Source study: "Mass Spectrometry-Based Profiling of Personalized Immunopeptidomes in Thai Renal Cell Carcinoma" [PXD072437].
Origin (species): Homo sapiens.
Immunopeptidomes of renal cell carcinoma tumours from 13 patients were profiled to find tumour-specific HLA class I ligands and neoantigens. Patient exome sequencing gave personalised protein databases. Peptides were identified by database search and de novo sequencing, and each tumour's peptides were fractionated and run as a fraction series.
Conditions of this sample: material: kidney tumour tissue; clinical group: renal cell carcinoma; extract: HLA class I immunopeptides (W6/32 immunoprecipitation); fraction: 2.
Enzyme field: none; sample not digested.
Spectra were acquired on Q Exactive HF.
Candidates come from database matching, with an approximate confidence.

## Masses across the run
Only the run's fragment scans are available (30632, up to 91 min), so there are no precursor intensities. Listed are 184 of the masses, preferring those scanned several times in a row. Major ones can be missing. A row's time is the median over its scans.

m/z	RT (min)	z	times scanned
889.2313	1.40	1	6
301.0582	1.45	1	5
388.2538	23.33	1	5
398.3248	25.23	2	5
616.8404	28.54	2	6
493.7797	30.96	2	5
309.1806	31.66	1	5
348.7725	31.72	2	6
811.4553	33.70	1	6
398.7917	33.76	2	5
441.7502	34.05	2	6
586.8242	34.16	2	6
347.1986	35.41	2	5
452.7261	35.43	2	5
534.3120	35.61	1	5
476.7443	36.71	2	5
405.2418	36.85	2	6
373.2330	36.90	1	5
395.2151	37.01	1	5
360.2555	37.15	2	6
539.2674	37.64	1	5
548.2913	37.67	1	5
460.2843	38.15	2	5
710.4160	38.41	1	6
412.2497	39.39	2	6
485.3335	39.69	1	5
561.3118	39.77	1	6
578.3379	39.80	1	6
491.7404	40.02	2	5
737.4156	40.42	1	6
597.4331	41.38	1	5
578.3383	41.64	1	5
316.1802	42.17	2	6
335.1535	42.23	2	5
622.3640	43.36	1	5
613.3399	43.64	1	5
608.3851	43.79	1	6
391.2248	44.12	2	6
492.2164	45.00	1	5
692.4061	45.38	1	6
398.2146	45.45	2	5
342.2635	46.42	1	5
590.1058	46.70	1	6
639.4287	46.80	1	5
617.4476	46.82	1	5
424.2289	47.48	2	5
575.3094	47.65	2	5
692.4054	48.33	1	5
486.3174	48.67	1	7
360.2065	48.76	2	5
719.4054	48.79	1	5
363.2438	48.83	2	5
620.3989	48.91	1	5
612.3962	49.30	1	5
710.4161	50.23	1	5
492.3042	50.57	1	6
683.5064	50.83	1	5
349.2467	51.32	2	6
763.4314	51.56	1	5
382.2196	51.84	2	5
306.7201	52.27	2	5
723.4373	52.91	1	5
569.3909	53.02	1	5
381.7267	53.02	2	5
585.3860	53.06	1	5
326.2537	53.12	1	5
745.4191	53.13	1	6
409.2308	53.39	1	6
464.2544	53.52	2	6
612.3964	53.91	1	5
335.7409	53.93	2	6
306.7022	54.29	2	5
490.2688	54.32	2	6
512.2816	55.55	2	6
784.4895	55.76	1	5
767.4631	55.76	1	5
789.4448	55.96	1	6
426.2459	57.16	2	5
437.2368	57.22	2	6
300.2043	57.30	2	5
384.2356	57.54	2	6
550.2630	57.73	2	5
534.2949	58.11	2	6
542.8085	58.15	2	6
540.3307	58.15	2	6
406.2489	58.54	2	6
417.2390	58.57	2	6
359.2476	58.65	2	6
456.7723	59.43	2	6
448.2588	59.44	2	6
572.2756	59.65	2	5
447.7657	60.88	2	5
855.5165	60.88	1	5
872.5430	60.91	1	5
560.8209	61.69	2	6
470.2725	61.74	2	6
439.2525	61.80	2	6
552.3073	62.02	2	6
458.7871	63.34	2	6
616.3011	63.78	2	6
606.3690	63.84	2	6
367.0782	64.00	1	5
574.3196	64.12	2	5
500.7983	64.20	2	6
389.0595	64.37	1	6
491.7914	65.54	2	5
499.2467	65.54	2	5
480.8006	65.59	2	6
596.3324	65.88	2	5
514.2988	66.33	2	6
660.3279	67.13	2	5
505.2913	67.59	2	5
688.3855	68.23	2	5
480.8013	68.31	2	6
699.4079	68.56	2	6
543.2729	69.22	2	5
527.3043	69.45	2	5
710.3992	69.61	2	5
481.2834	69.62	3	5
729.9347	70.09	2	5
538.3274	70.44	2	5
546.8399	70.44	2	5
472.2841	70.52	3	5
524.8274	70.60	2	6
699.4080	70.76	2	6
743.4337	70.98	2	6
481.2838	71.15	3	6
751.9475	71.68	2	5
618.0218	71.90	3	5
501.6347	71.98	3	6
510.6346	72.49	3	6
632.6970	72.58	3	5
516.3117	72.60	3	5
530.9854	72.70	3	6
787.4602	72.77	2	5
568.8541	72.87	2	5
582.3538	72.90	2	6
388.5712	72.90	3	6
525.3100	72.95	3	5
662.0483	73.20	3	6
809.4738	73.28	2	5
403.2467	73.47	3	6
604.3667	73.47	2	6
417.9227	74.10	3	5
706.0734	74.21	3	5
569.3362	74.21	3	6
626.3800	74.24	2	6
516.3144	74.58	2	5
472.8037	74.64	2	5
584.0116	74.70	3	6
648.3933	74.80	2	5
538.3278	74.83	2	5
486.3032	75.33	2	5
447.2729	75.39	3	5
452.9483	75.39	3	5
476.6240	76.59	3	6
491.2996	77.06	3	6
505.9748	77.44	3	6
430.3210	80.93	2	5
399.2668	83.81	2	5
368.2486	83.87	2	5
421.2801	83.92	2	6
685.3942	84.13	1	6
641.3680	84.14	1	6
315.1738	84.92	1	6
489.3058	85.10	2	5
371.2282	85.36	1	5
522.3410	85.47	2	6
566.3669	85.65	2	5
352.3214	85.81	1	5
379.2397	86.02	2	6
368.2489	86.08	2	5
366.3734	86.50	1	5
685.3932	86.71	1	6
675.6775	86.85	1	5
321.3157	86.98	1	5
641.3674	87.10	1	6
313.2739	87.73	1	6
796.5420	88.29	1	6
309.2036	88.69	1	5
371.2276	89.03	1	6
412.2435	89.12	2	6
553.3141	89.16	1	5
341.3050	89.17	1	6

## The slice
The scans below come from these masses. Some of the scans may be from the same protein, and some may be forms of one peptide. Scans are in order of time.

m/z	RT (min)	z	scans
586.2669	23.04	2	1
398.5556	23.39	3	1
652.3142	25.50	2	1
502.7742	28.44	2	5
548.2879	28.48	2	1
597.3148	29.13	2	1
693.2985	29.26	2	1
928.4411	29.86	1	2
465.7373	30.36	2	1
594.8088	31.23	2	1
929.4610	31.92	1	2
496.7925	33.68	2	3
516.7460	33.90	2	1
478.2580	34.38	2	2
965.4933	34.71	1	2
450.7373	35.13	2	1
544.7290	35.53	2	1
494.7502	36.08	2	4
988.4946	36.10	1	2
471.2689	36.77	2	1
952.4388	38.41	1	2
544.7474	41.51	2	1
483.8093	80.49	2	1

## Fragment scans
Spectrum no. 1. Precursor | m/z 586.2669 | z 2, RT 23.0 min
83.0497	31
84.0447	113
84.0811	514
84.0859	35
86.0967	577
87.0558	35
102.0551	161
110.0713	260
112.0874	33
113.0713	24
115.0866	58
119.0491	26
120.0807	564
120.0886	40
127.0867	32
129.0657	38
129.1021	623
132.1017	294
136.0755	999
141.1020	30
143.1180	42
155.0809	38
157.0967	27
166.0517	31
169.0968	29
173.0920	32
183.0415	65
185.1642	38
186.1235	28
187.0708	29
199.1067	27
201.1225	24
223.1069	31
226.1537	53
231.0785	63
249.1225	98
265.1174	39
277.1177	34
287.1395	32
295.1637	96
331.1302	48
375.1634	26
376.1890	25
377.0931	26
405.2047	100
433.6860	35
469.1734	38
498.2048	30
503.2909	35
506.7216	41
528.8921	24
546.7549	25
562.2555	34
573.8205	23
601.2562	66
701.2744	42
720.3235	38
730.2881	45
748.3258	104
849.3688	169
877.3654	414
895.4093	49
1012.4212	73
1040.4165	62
Suggested sequence: FEERGEEYL
Assignment confidence: 0.90
Other contenders: none close
From: Protein PRRC2B (PRRC2B, Q5JSZ5)
Fragment assignments: 84.04 imm(E-H2O), 86.10 imm(L/I), 102.06 imm(E), 112.09 imm(R-NH3), 120.08 imm(F), 132.10 y1, 136.08 imm(Y), 187.07 internal GE, 249.12 a2, 277.12 b2, 295.16 y2, 562.26 b4, 720.32 a6, 748.33 b6, 849.37 a7, 877.37 b7, 895.41 y7, 1040.42 b8

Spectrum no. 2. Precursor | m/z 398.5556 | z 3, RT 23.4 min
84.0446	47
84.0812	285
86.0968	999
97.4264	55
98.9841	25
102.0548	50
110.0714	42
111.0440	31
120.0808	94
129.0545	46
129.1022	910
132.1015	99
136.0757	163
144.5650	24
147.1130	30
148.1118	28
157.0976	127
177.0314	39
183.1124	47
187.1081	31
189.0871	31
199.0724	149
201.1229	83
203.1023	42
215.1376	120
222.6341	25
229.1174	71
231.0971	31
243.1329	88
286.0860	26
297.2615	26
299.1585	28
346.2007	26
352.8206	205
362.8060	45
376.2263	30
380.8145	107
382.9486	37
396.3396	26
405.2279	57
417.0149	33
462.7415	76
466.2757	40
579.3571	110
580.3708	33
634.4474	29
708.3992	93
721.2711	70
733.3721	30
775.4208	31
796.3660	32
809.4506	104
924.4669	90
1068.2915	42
Suggested sequence: GVLDTELRYK
Assignment confidence: 0.99
Other contenders: none close
From: Protein SON (SON, P18583)
Fragment assignments: 84.04 imm(E-H2O), 84.08 imm(K-NH3), 86.10 imm(L/I), 102.05 imm(E), 129.10 a2, 136.08 imm(Y), 147.11 y1, 157.10 b2, 201.12 internal LD-CO, 203.10 internal TE-CO, 215.14 internal EL-CO, 229.12 internal LD, 231.10 internal TE, 243.13 internal EL, 405.23 y6^2+, 462.74 y7^2+, 466.28 y3, 579.36 y4, 708.40 y5, 809.45 y6, 924.47 y7

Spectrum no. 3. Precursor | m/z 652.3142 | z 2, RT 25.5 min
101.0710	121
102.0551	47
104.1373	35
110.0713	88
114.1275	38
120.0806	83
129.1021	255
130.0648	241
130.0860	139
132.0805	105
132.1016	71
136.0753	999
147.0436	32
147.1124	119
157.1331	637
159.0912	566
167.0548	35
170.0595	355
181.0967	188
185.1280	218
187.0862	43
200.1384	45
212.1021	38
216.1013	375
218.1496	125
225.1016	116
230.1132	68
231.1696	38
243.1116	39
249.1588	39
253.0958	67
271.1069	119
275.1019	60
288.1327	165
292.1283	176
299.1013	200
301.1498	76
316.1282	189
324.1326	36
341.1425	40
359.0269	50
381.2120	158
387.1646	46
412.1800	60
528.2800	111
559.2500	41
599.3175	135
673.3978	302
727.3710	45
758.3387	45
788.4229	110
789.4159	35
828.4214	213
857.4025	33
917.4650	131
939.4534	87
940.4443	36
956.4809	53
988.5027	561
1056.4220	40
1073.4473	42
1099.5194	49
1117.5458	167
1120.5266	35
Suggested sequence: WEAEDTRGQVL
Assignment confidence: 0.90
Other contenders: none close
From: Laminin subunit beta-2 (LAMB2, P55268)
Fragment assignments: 101.07 imm(Q), 102.06 imm(E), 132.10 y1, 159.09 imm(W), 231.17 y2, 288.13 a2, 316.13 b2, 387.16 b3, 673.40 y6, 788.42 y7, 917.47 y8, 988.50 y9, 1117.55 y10

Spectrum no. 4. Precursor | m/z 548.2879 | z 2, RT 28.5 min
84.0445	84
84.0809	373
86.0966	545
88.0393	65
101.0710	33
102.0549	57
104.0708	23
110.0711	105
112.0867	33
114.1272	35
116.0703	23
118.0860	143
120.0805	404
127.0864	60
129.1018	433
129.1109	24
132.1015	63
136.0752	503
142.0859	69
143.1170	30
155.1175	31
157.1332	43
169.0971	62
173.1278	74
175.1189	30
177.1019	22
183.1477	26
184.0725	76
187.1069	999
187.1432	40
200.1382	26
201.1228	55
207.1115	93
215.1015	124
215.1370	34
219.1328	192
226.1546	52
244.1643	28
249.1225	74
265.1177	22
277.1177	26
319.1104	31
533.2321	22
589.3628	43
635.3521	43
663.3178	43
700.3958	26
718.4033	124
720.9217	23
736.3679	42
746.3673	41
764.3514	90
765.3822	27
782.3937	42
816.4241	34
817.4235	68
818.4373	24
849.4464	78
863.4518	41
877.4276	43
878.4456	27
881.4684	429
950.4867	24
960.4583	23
Suggested sequence: DVYERTLTV
Assignment confidence: 0.99
Other contenders: none close
From: GTP-binding protein REM 1 (REM1, O75628)
Fragment assignments: 84.04 imm(E-H2O), 86.10 imm(L/I), 88.04 a1, 102.05 imm(E), 112.09 imm(R-NH3), 118.09 y1, 136.08 imm(Y), 187.11 a2, 187.14 internal TL-CO, 201.12 y2-H2O, 215.10 b2, 215.14 internal TL, 219.13 y2, 589.36 y5, 700.40 y6-H2O, 718.40 y6, 764.35 b6, 849.45 a7, 863.45 y7-H2O, 877.43 b7, 881.47 y7, 960.46 b8-H2O

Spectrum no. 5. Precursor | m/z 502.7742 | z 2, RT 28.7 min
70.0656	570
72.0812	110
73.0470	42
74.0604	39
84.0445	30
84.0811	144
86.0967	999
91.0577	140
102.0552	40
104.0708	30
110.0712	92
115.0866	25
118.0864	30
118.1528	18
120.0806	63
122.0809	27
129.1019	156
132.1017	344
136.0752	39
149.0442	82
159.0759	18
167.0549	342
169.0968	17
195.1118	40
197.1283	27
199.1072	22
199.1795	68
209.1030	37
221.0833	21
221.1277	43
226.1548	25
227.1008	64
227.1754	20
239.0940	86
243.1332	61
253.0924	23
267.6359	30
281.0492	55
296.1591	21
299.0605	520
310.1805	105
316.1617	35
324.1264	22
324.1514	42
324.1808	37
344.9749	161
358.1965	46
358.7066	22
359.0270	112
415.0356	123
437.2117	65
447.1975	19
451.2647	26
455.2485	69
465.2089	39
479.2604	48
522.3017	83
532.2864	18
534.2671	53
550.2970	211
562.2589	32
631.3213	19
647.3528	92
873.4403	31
Suggested sequence: LLDHAPPEI
Assignment confidence: 0.80
Other contenders: something unlisted, 0.20
From: Diacylglycerol kinase zeta (DGKZ, Q13574), if the peptide is right
Fragment assignments: 70.07 imm(P), 84.04 imm(E-H2O), 86.10 imm(L/I), 102.06 imm(E), 110.07 imm(H), 132.10 y1, 169.10 internal AP, 195.11 internal PP, 199.11 internal PE-CO, 199.18 a2, 209.10 internal HA, 227.10 internal PE, 227.18 b2, 243.13 y2-H2O, 253.09 internal DH, 324.18 b6^2+, 358.20 y3, 437.21 internal LDHA, 451.26 a4, 455.25 y4, 479.26 b4, 522.30 a5, 532.29 b5-H2O, 550.30 b5, 647.35 b6, 873.44 b8

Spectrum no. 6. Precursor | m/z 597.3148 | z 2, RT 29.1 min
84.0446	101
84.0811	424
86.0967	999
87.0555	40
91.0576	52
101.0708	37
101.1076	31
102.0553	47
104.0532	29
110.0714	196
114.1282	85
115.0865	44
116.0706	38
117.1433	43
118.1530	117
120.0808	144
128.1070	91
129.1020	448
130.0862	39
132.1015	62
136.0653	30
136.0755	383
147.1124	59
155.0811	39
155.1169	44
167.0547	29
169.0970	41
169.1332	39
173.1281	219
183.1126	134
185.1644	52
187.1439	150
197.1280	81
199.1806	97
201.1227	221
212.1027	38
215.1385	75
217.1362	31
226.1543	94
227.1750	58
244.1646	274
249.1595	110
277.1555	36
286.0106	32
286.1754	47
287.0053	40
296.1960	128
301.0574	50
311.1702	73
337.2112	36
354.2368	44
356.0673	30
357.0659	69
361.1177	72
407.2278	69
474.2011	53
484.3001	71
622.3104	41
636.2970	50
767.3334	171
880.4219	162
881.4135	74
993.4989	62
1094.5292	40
Suggested sequence: VTIIMNDYPK
Assignment confidence: 0.75
Other contenders: VTILMNDYPK, 0.25
The sequence fits with Ile and with Leu.
From: Signal peptidase complex catalytic subunit SEC11C (SEC11C, Q9BY50) (or a close relative)
Fragment assignments for the first candidate: 84.08 imm(K-NH3), 86.10 imm(L/I), 87.06 imm(N), 101.11 imm(K), 104.05 imm(M), 129.10 y1-H2O, 130.09 y1-NH3, 136.08 imm(Y), 147.11 y1, 173.13 a2, 183.11 b2-H2O, 187.14 internal TI-CO, 197.13 internal TI-H2O, 199.18 internal II-CO, 201.12 b2, 215.14 internal TI, 226.15 y2-H2O, 227.18 internal II, 244.16 y2, 296.20 b3-H2O, 361.12 internal MND, 407.23 y3, 474.20 internal IMND, 636.30 y5, 767.33 y6, 880.42 y7, 993.50 y8

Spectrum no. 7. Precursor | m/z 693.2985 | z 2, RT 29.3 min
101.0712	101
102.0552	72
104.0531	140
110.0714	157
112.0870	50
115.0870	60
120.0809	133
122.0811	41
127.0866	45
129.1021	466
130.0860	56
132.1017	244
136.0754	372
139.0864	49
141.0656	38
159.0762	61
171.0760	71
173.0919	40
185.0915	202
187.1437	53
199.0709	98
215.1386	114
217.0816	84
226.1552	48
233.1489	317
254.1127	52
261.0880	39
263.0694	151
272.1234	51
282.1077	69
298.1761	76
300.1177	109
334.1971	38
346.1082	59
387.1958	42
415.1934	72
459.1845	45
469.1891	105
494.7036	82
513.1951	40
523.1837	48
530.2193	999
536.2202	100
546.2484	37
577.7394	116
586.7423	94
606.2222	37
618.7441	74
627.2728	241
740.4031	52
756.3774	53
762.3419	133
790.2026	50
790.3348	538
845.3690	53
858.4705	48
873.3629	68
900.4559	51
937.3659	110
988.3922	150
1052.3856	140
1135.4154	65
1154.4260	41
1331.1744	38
Suggested sequence: REEDPYM(ox)DTTL
Assignment confidence: 0.99
Other contenders: none close
From: BLOC-2 complex member HPS3 (HPS3, Q969F9)
Fragment assignments: 102.06 imm(E), 104.05 imm(M), 112.09 imm(R-NH3), 132.10 y1, 136.08 imm(Y), 199.07 internal DT-H2O, 215.14 y2-H2O, 217.08 internal DT, 233.15 y2, 263.07 internal M(ox)D, 334.20 y3, 387.20 a3, 415.19 b3, 469.19 b7^2+, 513.20 b4-NH3, 523.18 internal DPYM(ox), 530.22 b4, 618.74 b10-H2O^2+, 627.27 b5, 762.34 a6, 790.33 b6, 937.37 b7, 988.39 b8-CH4SO

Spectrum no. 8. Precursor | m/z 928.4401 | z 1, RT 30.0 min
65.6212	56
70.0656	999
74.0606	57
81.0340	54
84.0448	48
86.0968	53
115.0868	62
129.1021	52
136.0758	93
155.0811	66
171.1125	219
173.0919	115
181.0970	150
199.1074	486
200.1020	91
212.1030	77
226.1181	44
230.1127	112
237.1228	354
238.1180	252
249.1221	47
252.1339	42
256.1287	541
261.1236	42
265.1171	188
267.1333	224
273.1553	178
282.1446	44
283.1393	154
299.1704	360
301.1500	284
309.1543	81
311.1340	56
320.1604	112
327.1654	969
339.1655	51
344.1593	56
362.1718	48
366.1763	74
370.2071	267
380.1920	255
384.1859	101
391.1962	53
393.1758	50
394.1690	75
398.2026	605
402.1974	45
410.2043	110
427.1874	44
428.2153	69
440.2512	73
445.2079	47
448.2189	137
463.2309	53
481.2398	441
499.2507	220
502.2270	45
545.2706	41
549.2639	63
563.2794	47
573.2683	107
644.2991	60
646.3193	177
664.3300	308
Suggested sequence: TYPTGAATF
Assignment confidence: 0.90
Other contenders: none close
From: Zinc finger E-box-binding homeobox 2 (ZEB2, O60315)
Fragment assignments: 70.07 imm(P), 74.06 a1, 136.08 imm(Y), 200.10 internal GAA, 212.10 internal TGA-H2O, 230.11 internal TGA, 237.12 a2, 238.12 internal PTG-H2O, 249.12 y2-H2O, 256.13 internal PTG, 265.12 b2, 267.13 y2, 301.15 internal TGAA, 320.16 y3-H2O, 327.17 internal PTGA, 362.17 b3, 391.20 y4-H2O, 398.20 internal PTGAA, 445.21 b4-H2O, 448.22 y5-H2O, 499.25 internal PTGAAT, 502.23 b5-H2O, 549.26 y6-H2O, 573.27 b6-H2O, 644.30 b7-H2O, 646.32 y7-H2O, 664.33 y7

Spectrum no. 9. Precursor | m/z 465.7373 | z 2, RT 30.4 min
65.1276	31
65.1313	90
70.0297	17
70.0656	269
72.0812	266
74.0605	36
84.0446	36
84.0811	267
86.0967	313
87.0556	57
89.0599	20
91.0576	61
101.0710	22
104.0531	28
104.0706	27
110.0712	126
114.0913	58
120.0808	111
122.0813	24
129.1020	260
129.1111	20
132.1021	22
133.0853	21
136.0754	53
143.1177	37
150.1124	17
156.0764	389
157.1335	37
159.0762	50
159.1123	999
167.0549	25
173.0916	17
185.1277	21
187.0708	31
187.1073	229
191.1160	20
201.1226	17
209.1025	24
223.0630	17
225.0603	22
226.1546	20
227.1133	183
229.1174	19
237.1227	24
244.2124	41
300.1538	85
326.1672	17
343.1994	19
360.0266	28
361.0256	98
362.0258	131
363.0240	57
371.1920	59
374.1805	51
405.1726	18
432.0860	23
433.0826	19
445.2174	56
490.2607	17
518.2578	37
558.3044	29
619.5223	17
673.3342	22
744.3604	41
Suggested sequence: SVADLAFAH
Assignment confidence: 0.99
Other contenders: none close
From: Enhancer of mRNA-decapping protein 4 (EDC4, Q6P2E9)
Fragment assignments: 72.08 imm(V), 86.10 imm(L/I), 110.07 imm(H), 120.08 imm(F), 156.08 y1, 157.13 internal LA-CO, 159.08 internal AD-CO, 159.11 a2, 185.13 internal LA, 187.07 internal AD, 187.11 b2, 201.12 internal DL-CO, 209.10 y2-H2O, 227.11 y2, 229.12 internal DL, 300.15 internal ADL, 371.19 internal ADLA, 374.18 y3, 445.22 y4, 558.30 y5, 673.33 y6, 744.36 y7

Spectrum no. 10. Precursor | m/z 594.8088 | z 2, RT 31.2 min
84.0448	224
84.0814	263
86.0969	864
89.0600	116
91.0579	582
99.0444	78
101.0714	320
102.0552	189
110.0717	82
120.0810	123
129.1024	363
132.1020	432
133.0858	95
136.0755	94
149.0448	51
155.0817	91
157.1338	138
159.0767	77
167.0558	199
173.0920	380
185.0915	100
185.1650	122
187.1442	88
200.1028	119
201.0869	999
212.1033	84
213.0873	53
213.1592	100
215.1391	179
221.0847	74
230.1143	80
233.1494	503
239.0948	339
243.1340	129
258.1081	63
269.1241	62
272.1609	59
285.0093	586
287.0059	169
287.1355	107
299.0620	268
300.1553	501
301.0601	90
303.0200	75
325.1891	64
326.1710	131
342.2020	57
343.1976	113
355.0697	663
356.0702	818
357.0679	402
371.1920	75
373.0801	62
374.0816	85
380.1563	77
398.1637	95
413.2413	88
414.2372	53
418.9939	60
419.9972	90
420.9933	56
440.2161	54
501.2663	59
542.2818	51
Suggested sequence: AEVLEQSAQTL
Assignment confidence: 0.95
Other contenders: none close
From: Ras GTPase-activating protein 4 (RASA4, O43374) (or a close relative)
Fragment assignments: 84.04 imm(E-H2O), 86.10 imm(L/I), 101.07 imm(Q), 102.06 imm(E), 132.10 y1, 173.09 a2, 201.09 b2, 215.14 y2-H2O, 233.15 y2, 269.12 internal QSA-H2O, 272.16 a3, 287.14 internal QSA, 300.16 b3, 342.20 internal EVL, 343.20 y3-H2O, 371.19 internal LEQ, 413.24 b4, 414.24 y4-H2O, 501.27 y5-H2O, 542.28 b5

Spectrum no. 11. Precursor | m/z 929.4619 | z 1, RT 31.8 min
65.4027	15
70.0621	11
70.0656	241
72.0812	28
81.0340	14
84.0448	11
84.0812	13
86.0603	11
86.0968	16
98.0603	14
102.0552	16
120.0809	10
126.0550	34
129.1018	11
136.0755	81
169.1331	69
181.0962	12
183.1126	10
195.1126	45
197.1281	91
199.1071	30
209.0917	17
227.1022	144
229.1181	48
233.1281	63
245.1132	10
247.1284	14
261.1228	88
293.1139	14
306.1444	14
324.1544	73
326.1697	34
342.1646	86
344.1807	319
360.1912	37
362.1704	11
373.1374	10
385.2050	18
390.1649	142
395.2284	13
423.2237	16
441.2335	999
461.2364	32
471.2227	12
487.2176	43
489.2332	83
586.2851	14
Suggested sequence: VPYEPPEV
Assignment confidence: 0.95
Other contenders: none close
From: Cellular tumor antigen p53 (TP53, P04637)
Fragment assignments: 70.07 imm(P), 72.08 imm(V), 84.04 imm(E-H2O), 102.06 imm(E), 136.08 imm(Y), 169.13 a2, 195.11 internal PP, 197.13 b2, 199.11 internal EP-CO, 209.09 internal EP-H2O, 227.10 internal EP, 229.12 y2-H2O, 233.13 internal PY-CO, 247.13 y2, 261.12 internal PY, 293.11 internal YE, 306.14 internal EPP-H2O, 324.15 internal EPP, 326.17 y3-H2O, 344.18 y3, 360.19 b3, 390.16 internal PYE, 423.22 y4-H2O, 441.23 y4, 461.24 a4, 471.22 b4-H2O, 487.22 internal PYEP, 489.23 b4, 586.29 b5

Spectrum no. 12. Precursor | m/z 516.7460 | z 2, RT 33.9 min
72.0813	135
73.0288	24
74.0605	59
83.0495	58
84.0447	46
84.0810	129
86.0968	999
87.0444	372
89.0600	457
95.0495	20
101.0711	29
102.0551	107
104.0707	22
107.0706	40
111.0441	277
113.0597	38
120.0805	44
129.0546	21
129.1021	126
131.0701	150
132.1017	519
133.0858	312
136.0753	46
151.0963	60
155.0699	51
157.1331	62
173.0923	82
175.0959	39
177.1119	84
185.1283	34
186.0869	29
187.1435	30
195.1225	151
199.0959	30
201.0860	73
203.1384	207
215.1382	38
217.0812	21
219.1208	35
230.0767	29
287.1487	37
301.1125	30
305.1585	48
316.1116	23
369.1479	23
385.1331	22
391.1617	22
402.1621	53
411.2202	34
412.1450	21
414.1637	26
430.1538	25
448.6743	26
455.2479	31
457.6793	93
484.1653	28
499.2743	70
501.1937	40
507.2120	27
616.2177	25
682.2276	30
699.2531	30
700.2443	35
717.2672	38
Suggested sequence: AEDNADTLAL
Assignment confidence: 0.99
Other contenders: none close
From: Proliferating cell nuclear antigen (PCNA, P12004)
Fragment assignments: 74.06 imm(T), 84.04 imm(E-H2O), 86.10 imm(L/I), 102.06 imm(E), 132.10 y1, 173.09 a2, 185.13 y2-H2O, 201.09 b2, 203.14 y2, 301.11 internal DNA, 316.11 b3, 402.16 a4, 412.15 b4-H2O, 430.15 b4, 484.17 b5-NH3, 501.19 b5, 616.22 b6, 699.25 b7-H2O, 700.24 b7-NH3, 717.27 b7

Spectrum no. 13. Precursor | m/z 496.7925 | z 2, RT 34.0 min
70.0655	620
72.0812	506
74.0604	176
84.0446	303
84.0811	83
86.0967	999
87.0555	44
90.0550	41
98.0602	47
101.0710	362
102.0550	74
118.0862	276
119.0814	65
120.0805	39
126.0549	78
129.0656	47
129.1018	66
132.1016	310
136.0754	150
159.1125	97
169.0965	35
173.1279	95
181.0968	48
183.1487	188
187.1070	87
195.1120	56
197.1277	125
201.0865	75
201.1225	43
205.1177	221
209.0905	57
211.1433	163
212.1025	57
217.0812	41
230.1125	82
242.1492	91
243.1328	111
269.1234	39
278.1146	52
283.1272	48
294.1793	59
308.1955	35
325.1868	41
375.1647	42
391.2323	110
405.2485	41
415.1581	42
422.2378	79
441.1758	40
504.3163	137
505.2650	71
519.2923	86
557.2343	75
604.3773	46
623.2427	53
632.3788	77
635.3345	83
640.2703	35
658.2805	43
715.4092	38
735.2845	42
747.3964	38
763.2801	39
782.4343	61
Suggested sequence: LPPPVQTQI
Assignment confidence: 0.98
Other contenders: none close
From: NADH dehydrogenase [ubiquinone] 1 alpha subcomplex assembly factor 2 (NDUFAF2, Q8N183)
Fragment assignments: 70.07 imm(P), 72.08 imm(V), 74.06 imm(T), 84.04 imm(Q-NH3), 86.10 imm(L/I), 101.07 imm(Q), 132.10 y1, 183.15 a2, 195.11 internal PP, 197.13 internal PV, 211.14 b2, 212.10 internal QT-H2O, 230.11 internal QT, 242.15 y2-H2O, 243.13 y2-NH3, 294.18 internal PPV, 308.20 b3, 325.19 internal PVQ, 391.23 internal PPPV, 405.25 b4, 422.24 internal PPVQ, 504.32 b5, 519.29 internal PPPVQ, 604.38 a6, 632.38 b6, 715.41 b7-H2O, 782.43 y7

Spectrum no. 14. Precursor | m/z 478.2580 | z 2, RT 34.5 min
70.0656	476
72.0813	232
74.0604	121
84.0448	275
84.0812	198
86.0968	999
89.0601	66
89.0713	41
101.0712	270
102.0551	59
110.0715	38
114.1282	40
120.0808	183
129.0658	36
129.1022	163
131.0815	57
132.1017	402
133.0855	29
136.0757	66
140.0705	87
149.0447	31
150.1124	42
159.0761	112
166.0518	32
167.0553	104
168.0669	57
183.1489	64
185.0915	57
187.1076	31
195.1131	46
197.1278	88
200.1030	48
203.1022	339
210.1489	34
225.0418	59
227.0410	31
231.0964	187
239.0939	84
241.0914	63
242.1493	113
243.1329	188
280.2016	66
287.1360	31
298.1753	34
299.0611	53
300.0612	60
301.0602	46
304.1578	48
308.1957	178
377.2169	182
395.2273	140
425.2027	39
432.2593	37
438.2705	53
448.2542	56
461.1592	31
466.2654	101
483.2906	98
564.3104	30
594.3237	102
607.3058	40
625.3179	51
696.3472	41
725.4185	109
Suggested sequence: TEPPISAQL
Assignment confidence: 0.90
Other contenders: none close
From: Actin-histidine N-methyltransferase (SETD3, Q86TU7)
Fragment assignments: 70.07 imm(P), 74.06 a1, 84.04 imm(E-H2O), 86.10 imm(L/I), 101.07 imm(Q), 102.06 imm(E), 131.08 internal SA-CO, 132.10 y1, 159.08 internal SA, 195.11 internal PP, 200.10 internal AQ, 203.10 a2, 231.10 b2, 242.15 y2-H2O, 243.13 y2-NH3, 287.14 internal SAQ, 298.18 internal PIS, 308.20 internal PPI, 395.23 internal PPIS, 425.20 b4, 466.27 internal PPISA, 594.32 internal PPISAQ, 607.31 b6-H2O, 625.32 b6, 725.42 y7

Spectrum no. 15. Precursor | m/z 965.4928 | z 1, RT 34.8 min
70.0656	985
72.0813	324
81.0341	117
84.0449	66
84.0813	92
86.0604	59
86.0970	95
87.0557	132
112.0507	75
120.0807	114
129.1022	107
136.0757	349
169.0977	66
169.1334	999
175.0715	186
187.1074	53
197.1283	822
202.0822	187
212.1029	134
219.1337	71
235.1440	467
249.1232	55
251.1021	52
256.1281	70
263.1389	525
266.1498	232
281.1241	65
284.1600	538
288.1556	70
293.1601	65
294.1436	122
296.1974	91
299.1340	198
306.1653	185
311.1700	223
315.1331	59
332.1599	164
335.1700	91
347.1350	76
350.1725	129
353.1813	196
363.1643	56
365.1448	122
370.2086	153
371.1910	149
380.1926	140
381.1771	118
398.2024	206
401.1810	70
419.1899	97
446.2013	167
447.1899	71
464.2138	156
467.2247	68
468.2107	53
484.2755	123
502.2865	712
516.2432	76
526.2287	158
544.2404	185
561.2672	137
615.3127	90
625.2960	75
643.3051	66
Suggested sequence: VYSNPVSSL
Assignment confidence: 0.99
Other contenders: none close
From: Myocyte-specific enhancer factor 2C (MEF2C, Q06413)
Fragment assignments: 70.07 imm(P), 72.08 imm(V), 86.10 imm(L/I), 87.06 imm(N), 136.08 imm(Y), 219.13 y2, 235.14 a2, 263.14 b2, 266.15 internal PVS-H2O, 281.12 internal SNP-H2O, 284.16 internal PVS, 288.16 y3-H2O, 299.13 internal SNP, 306.17 y3, 311.17 internal NPV, 347.14 internal YSN-H2O, 350.17 b3, 365.14 internal YSN, 371.19 internal PVSS, 398.20 internal SNPV, 446.20 b4-H2O, 447.19 b4-NH3, 464.21 b4, 484.28 y5-H2O, 502.29 y5, 544.24 b5-NH3, 561.27 b5, 643.31 b6-NH3

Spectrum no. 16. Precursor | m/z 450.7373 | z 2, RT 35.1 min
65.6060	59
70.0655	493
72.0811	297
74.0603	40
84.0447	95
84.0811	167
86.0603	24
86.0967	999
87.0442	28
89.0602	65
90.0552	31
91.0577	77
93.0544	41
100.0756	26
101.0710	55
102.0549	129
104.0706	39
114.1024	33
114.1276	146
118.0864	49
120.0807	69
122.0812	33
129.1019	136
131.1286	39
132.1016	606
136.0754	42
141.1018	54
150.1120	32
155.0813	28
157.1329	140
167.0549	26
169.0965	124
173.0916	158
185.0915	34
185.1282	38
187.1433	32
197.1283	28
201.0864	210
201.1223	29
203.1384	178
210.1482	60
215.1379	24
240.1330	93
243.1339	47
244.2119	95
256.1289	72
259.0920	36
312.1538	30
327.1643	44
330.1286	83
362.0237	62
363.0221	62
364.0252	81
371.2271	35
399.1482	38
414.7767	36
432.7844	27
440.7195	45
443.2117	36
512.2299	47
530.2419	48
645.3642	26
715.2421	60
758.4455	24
Suggested sequence: AEELSPAAL
Assignment confidence: 0.98
Other contenders: none close
From: Rho guanine nucleotide exchange factor 35 (ARHGEF35, A5YM69) (or a close relative)
Fragment assignments: 70.07 imm(P), 84.04 imm(E-H2O), 86.10 imm(L/I), 102.05 imm(E), 132.10 y1, 141.10 internal PA-CO, 169.10 internal PA, 173.09 a2, 185.09 internal SP, 185.13 y2-H2O, 201.09 b2, 201.12 internal LS, 203.14 y2, 215.14 internal EL-CO, 240.13 internal PAA, 243.13 internal EL, 256.13 internal SPA, 259.09 internal EE, 327.16 internal SPAA, 330.13 b3, 371.23 y4, 443.21 b4, 512.23 b5-H2O, 530.24 b5

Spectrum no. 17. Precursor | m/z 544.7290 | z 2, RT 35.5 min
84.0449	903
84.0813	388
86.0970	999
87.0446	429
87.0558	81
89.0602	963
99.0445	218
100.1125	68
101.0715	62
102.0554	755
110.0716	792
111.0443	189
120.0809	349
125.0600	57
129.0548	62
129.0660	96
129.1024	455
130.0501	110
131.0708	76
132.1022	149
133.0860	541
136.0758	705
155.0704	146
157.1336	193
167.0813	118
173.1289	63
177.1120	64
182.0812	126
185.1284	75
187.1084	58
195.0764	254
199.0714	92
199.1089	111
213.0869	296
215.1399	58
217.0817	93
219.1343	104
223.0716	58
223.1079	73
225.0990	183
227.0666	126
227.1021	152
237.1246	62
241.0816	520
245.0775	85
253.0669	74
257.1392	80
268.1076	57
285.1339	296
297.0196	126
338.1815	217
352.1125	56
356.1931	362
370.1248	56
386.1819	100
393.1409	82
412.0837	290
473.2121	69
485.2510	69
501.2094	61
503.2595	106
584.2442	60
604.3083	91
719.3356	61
Suggested sequence: (pyro)-QEEDTFHSL
Assignment confidence: 0.99
Other contenders: none close
From: Calcineurin-binding protein cabin-1 (CABIN1, Q9Y6J0)
Fragment assignments: 84.04 a1, 86.10 imm(L/I), 101.07 imm(Q), 102.06 imm(E), 110.07 imm(H), 120.08 imm(F), 132.10 y1, 213.09 a2, 219.13 y2, 223.07 b2-H2O, 241.08 b2, 338.18 y3-H2O, 352.11 b3-H2O, 356.19 y3, 370.12 b3, 386.18 internal TFH, 473.21 internal TFHS, 485.25 y4-H2O, 501.21 internal DTFH, 503.26 y4, 604.31 y5, 719.34 y6

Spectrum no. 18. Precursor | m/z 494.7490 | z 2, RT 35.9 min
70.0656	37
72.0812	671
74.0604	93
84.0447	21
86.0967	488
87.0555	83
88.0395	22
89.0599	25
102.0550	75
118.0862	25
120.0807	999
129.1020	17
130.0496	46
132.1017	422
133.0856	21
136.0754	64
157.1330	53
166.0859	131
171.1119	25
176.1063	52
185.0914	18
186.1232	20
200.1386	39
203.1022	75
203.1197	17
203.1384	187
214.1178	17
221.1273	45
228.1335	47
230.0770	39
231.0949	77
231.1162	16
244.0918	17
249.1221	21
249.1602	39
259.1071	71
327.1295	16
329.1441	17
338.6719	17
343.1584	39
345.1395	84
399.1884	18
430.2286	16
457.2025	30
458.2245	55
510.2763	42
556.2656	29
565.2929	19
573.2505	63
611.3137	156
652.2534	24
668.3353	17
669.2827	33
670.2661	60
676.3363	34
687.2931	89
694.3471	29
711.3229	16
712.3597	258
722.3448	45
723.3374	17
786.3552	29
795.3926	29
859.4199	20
Suggested sequence: TENLDNVAL
Assignment confidence: 0.99
Other contenders: none close
From: Ankyrin-2 (ANK2, Q01484)
Fragment assignments: 72.08 imm(V), 74.06 a1, 84.04 imm(E-H2O), 86.10 imm(L/I), 87.06 imm(N), 88.04 imm(D), 102.06 imm(E), 132.10 y1, 171.11 internal VA, 186.12 internal NV-CO, 200.14 internal NL-CO, 203.10 a2, 203.14 y2, 214.12 internal NV, 228.13 internal NL, 230.08 internal DN, 231.09 b2, 244.09 internal EN, 327.13 b3-H2O, 329.14 internal DNV, 343.16 internal NLD, 345.14 b3, 430.23 a4, 457.20 internal NLDN, 458.22 b4, 573.25 b5, 669.28 b6-H2O, 670.27 b6-NH3, 687.29 b6, 786.36 b7

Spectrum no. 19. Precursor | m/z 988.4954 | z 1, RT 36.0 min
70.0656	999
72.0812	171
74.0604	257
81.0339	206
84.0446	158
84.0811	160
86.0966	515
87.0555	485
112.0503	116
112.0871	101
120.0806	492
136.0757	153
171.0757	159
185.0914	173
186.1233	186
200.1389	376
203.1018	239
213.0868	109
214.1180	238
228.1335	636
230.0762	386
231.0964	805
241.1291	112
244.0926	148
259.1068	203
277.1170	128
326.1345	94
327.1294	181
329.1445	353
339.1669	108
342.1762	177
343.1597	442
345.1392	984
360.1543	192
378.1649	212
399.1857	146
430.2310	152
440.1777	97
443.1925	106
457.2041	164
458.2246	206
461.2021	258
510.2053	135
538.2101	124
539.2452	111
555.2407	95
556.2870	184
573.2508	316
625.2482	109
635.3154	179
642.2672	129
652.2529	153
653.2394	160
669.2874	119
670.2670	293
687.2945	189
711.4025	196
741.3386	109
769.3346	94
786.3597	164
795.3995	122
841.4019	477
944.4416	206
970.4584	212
The same neutral mass as scan 18, at another charge and at about the same time. Shared peaks include scan 18's b2, b3, b4, b5, b6 and b7.
Suggested sequence: TENLDNVAL
Assignment confidence: 0.98
Other contenders: none close
From: Ankyrin-2 (ANK2, Q01484)
Fragment assignments: 72.08 imm(V), 74.06 a1, 84.04 imm(E-H2O), 86.10 imm(L/I), 87.06 imm(N), 203.10 a2, 231.10 b2, 329.14 internal DNV, 343.16 internal NLD, 345.14 b3, 430.23 a4, 457.20 internal NLDN, 458.22 b4, 555.24 b5-H2O, 573.25 b5, 669.29 b6-H2O, 670.27 b6-NH3, 687.29 b6, 769.33 b7-NH3, 786.36 b7

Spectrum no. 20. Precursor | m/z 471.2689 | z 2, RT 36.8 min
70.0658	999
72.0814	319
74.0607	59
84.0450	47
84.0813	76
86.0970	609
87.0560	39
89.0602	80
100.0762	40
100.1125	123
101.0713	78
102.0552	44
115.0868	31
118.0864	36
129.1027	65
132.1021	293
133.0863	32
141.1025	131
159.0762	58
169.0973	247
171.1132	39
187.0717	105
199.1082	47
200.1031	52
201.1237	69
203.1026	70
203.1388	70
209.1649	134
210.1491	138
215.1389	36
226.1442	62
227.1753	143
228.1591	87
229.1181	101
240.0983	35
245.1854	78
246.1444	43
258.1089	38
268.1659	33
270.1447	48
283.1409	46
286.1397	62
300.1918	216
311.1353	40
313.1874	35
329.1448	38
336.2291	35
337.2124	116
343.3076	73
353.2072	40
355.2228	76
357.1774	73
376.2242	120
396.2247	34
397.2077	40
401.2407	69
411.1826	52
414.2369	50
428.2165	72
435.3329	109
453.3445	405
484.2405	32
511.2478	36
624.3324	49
Suggested sequence: VEQALTPAL
Assignment confidence: 0.99
Other contenders: none close
From: Interferon regulatory factor 1 (IRF1, P10914)
Fragment assignments: 70.07 imm(P), 72.08 imm(V), 74.06 imm(T), 84.05 imm(E-H2O), 86.10 imm(L/I), 101.07 imm(Q), 102.06 imm(E), 132.10 y1, 141.10 internal PA-CO, 169.10 internal PA, 171.11 internal TP-CO, 199.11 internal TP, 200.10 internal QA, 201.12 a2, 203.14 y2, 215.14 internal LT, 229.12 b2, 240.10 internal EQ-H2O, 258.11 internal EQ, 270.14 internal TPA, 300.19 y3, 311.14 internal EQA-H2O, 313.19 internal QAL, 329.14 internal EQA, 357.18 b3, 401.24 y4, 414.24 internal QALT, 428.22 b4, 624.33 b6-H2O

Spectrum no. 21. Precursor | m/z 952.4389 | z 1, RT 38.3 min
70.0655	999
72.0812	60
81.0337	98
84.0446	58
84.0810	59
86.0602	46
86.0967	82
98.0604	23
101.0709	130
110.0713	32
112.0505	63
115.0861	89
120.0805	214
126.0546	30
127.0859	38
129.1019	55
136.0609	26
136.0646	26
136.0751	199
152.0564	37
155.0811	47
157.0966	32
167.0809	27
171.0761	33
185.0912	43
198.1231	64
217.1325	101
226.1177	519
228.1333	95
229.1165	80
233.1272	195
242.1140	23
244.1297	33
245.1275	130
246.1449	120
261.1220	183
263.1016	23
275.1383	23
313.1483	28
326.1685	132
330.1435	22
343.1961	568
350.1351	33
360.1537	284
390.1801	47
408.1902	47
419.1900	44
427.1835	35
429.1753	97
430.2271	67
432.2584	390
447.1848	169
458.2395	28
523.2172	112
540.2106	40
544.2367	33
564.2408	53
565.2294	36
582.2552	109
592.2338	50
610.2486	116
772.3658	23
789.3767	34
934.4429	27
Suggested sequence: YPFDSPQV
Assignment confidence: 0.99
Other contenders: none close
From: Ubiquitin-conjugating enzyme E2 W (UBE2W, Q96B02)
Fragment assignments: 70.07 imm(P), 72.08 imm(V), 84.04 imm(Q-NH3), 101.07 imm(Q), 120.08 imm(F), 136.08 imm(Y), 157.10 internal SP-CO, 167.08 internal SP-H2O, 185.09 internal SP, 198.12 internal PQ-CO, 217.13 internal PF-CO, 226.12 internal PQ, 228.13 y2-H2O, 233.13 a2, 245.13 internal PF, 246.14 y2, 261.12 b2, 263.10 internal FD, 313.15 internal SPQ, 343.20 y3, 350.14 internal FDS, 360.15 internal PFD, 408.19 b3, 430.23 y4, 447.18 internal PFDS, 523.22 b4, 544.24 internal PFDSP, 582.26 a5, 592.23 b5-H2O, 610.25 b5, 789.38 y7

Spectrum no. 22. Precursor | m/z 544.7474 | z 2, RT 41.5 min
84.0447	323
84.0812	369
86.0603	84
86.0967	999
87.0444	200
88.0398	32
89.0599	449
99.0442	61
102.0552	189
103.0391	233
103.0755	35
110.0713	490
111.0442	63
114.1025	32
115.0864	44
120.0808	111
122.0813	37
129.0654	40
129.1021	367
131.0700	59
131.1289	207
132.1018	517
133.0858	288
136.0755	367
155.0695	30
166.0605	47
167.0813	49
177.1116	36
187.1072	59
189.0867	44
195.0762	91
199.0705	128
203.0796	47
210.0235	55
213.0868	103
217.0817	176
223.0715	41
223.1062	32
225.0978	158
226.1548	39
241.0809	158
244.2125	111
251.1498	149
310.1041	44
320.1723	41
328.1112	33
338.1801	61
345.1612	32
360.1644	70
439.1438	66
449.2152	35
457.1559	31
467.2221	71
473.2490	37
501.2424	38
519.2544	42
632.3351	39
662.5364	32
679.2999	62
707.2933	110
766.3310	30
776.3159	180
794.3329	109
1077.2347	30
Suggested sequence: (pyro)-QESELHSYL
Assignment confidence: 0.99
Other contenders: none close
From: E3 ubiquitin-protein ligase CHIP (STUB1, Q9UNE7)
Fragment assignments: 84.04 a1, 86.10 imm(L/I), 102.06 imm(E), 110.07 imm(H), 132.10 y1, 136.08 imm(Y), 189.09 internal ES-CO, 199.07 internal ES-H2O, 213.09 a2, 217.08 internal ES, 223.07 b2-H2O, 225.10 internal HS, 241.08 b2, 251.15 internal LH, 310.10 b3-H2O, 320.17 internal LHS-H2O, 328.11 b3, 338.18 internal LHS, 439.14 b4-H2O, 457.16 b4, 467.22 internal SELH, 501.24 y4-H2O, 519.25 y4, 632.34 y5, 679.30 a6, 707.29 b6, 766.33 a7, 776.32 b7-H2O, 794.33 b7

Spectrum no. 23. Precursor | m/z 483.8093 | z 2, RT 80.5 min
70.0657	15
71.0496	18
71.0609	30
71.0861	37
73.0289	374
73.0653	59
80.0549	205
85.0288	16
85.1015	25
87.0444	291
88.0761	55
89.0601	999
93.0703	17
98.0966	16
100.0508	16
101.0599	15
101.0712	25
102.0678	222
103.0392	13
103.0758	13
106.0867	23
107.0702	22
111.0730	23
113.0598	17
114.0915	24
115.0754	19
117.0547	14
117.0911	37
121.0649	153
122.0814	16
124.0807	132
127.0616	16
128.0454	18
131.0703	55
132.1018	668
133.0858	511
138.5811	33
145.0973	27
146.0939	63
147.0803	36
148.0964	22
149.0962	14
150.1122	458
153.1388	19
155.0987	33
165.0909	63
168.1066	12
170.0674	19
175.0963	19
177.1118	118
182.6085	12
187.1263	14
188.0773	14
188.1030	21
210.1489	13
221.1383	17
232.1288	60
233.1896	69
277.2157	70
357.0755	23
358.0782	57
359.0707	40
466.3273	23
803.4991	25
Suggested sequence: not identified

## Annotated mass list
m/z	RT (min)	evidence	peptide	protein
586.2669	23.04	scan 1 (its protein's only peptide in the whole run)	FEERGEEYL	PRRC2B (rests on one peptide)
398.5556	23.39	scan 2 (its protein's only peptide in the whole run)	GVLDTELRYK	SON (rests on one peptide)
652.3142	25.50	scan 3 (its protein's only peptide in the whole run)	WEAEDTRGQVL	LAMB2 (rests on one peptide)
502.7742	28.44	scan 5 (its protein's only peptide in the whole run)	LLDHAPPEI (uncertain)	DGKZ, if the peptide is right (rests on one peptide)
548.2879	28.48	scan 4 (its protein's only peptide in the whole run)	DVYERTLTV	REM1 (rests on one peptide)
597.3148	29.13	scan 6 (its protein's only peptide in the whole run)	VTIIMNDYPK (I or L uncertain)	SEC11C (or a close relative) (rests on one peptide)
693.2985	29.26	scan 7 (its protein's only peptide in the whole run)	REEDPYM(ox)DTTL	HPS3 (rests on one peptide)
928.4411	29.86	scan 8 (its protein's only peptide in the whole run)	TYPTGAATF	ZEB2 (rests on one peptide)
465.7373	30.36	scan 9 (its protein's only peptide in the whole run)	SVADLAFAH	EDC4 (rests on one peptide)
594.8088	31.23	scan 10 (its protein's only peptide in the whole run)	AEVLEQSAQTL	RASA4 (or a close relative) (rests on one peptide)
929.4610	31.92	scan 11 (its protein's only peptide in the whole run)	VPYEPPEV	TP53 (rests on one peptide)
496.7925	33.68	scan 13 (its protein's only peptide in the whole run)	LPPPVQTQI	NDUFAF2 (rests on one peptide)
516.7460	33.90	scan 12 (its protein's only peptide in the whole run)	AEDNADTLAL	PCNA (rests on one peptide)
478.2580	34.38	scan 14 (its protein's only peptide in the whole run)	TEPPISAQL	SETD3 (rests on one peptide)
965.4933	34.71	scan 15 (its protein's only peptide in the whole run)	VYSNPVSSL	MEF2C (rests on one peptide)
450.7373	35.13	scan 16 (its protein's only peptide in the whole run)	AEELSPAAL	ARHGEF35 (or a close relative) (rests on one peptide)
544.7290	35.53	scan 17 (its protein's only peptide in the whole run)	(pyro)-QEEDTFHSL	CABIN1 (rests on one peptide)
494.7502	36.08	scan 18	TENLDNVAL	ANK2
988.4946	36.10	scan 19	TENLDNVAL	ANK2
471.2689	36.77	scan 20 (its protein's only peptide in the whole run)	VEQALTPAL	IRF1 (rests on one peptide)
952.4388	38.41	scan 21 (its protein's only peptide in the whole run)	YPFDSPQV	UBE2W (rests on one peptide)
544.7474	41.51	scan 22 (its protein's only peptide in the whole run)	(pyro)-QESELHSYL	STUB1 (rests on one peptide)
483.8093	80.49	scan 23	unlabelled	-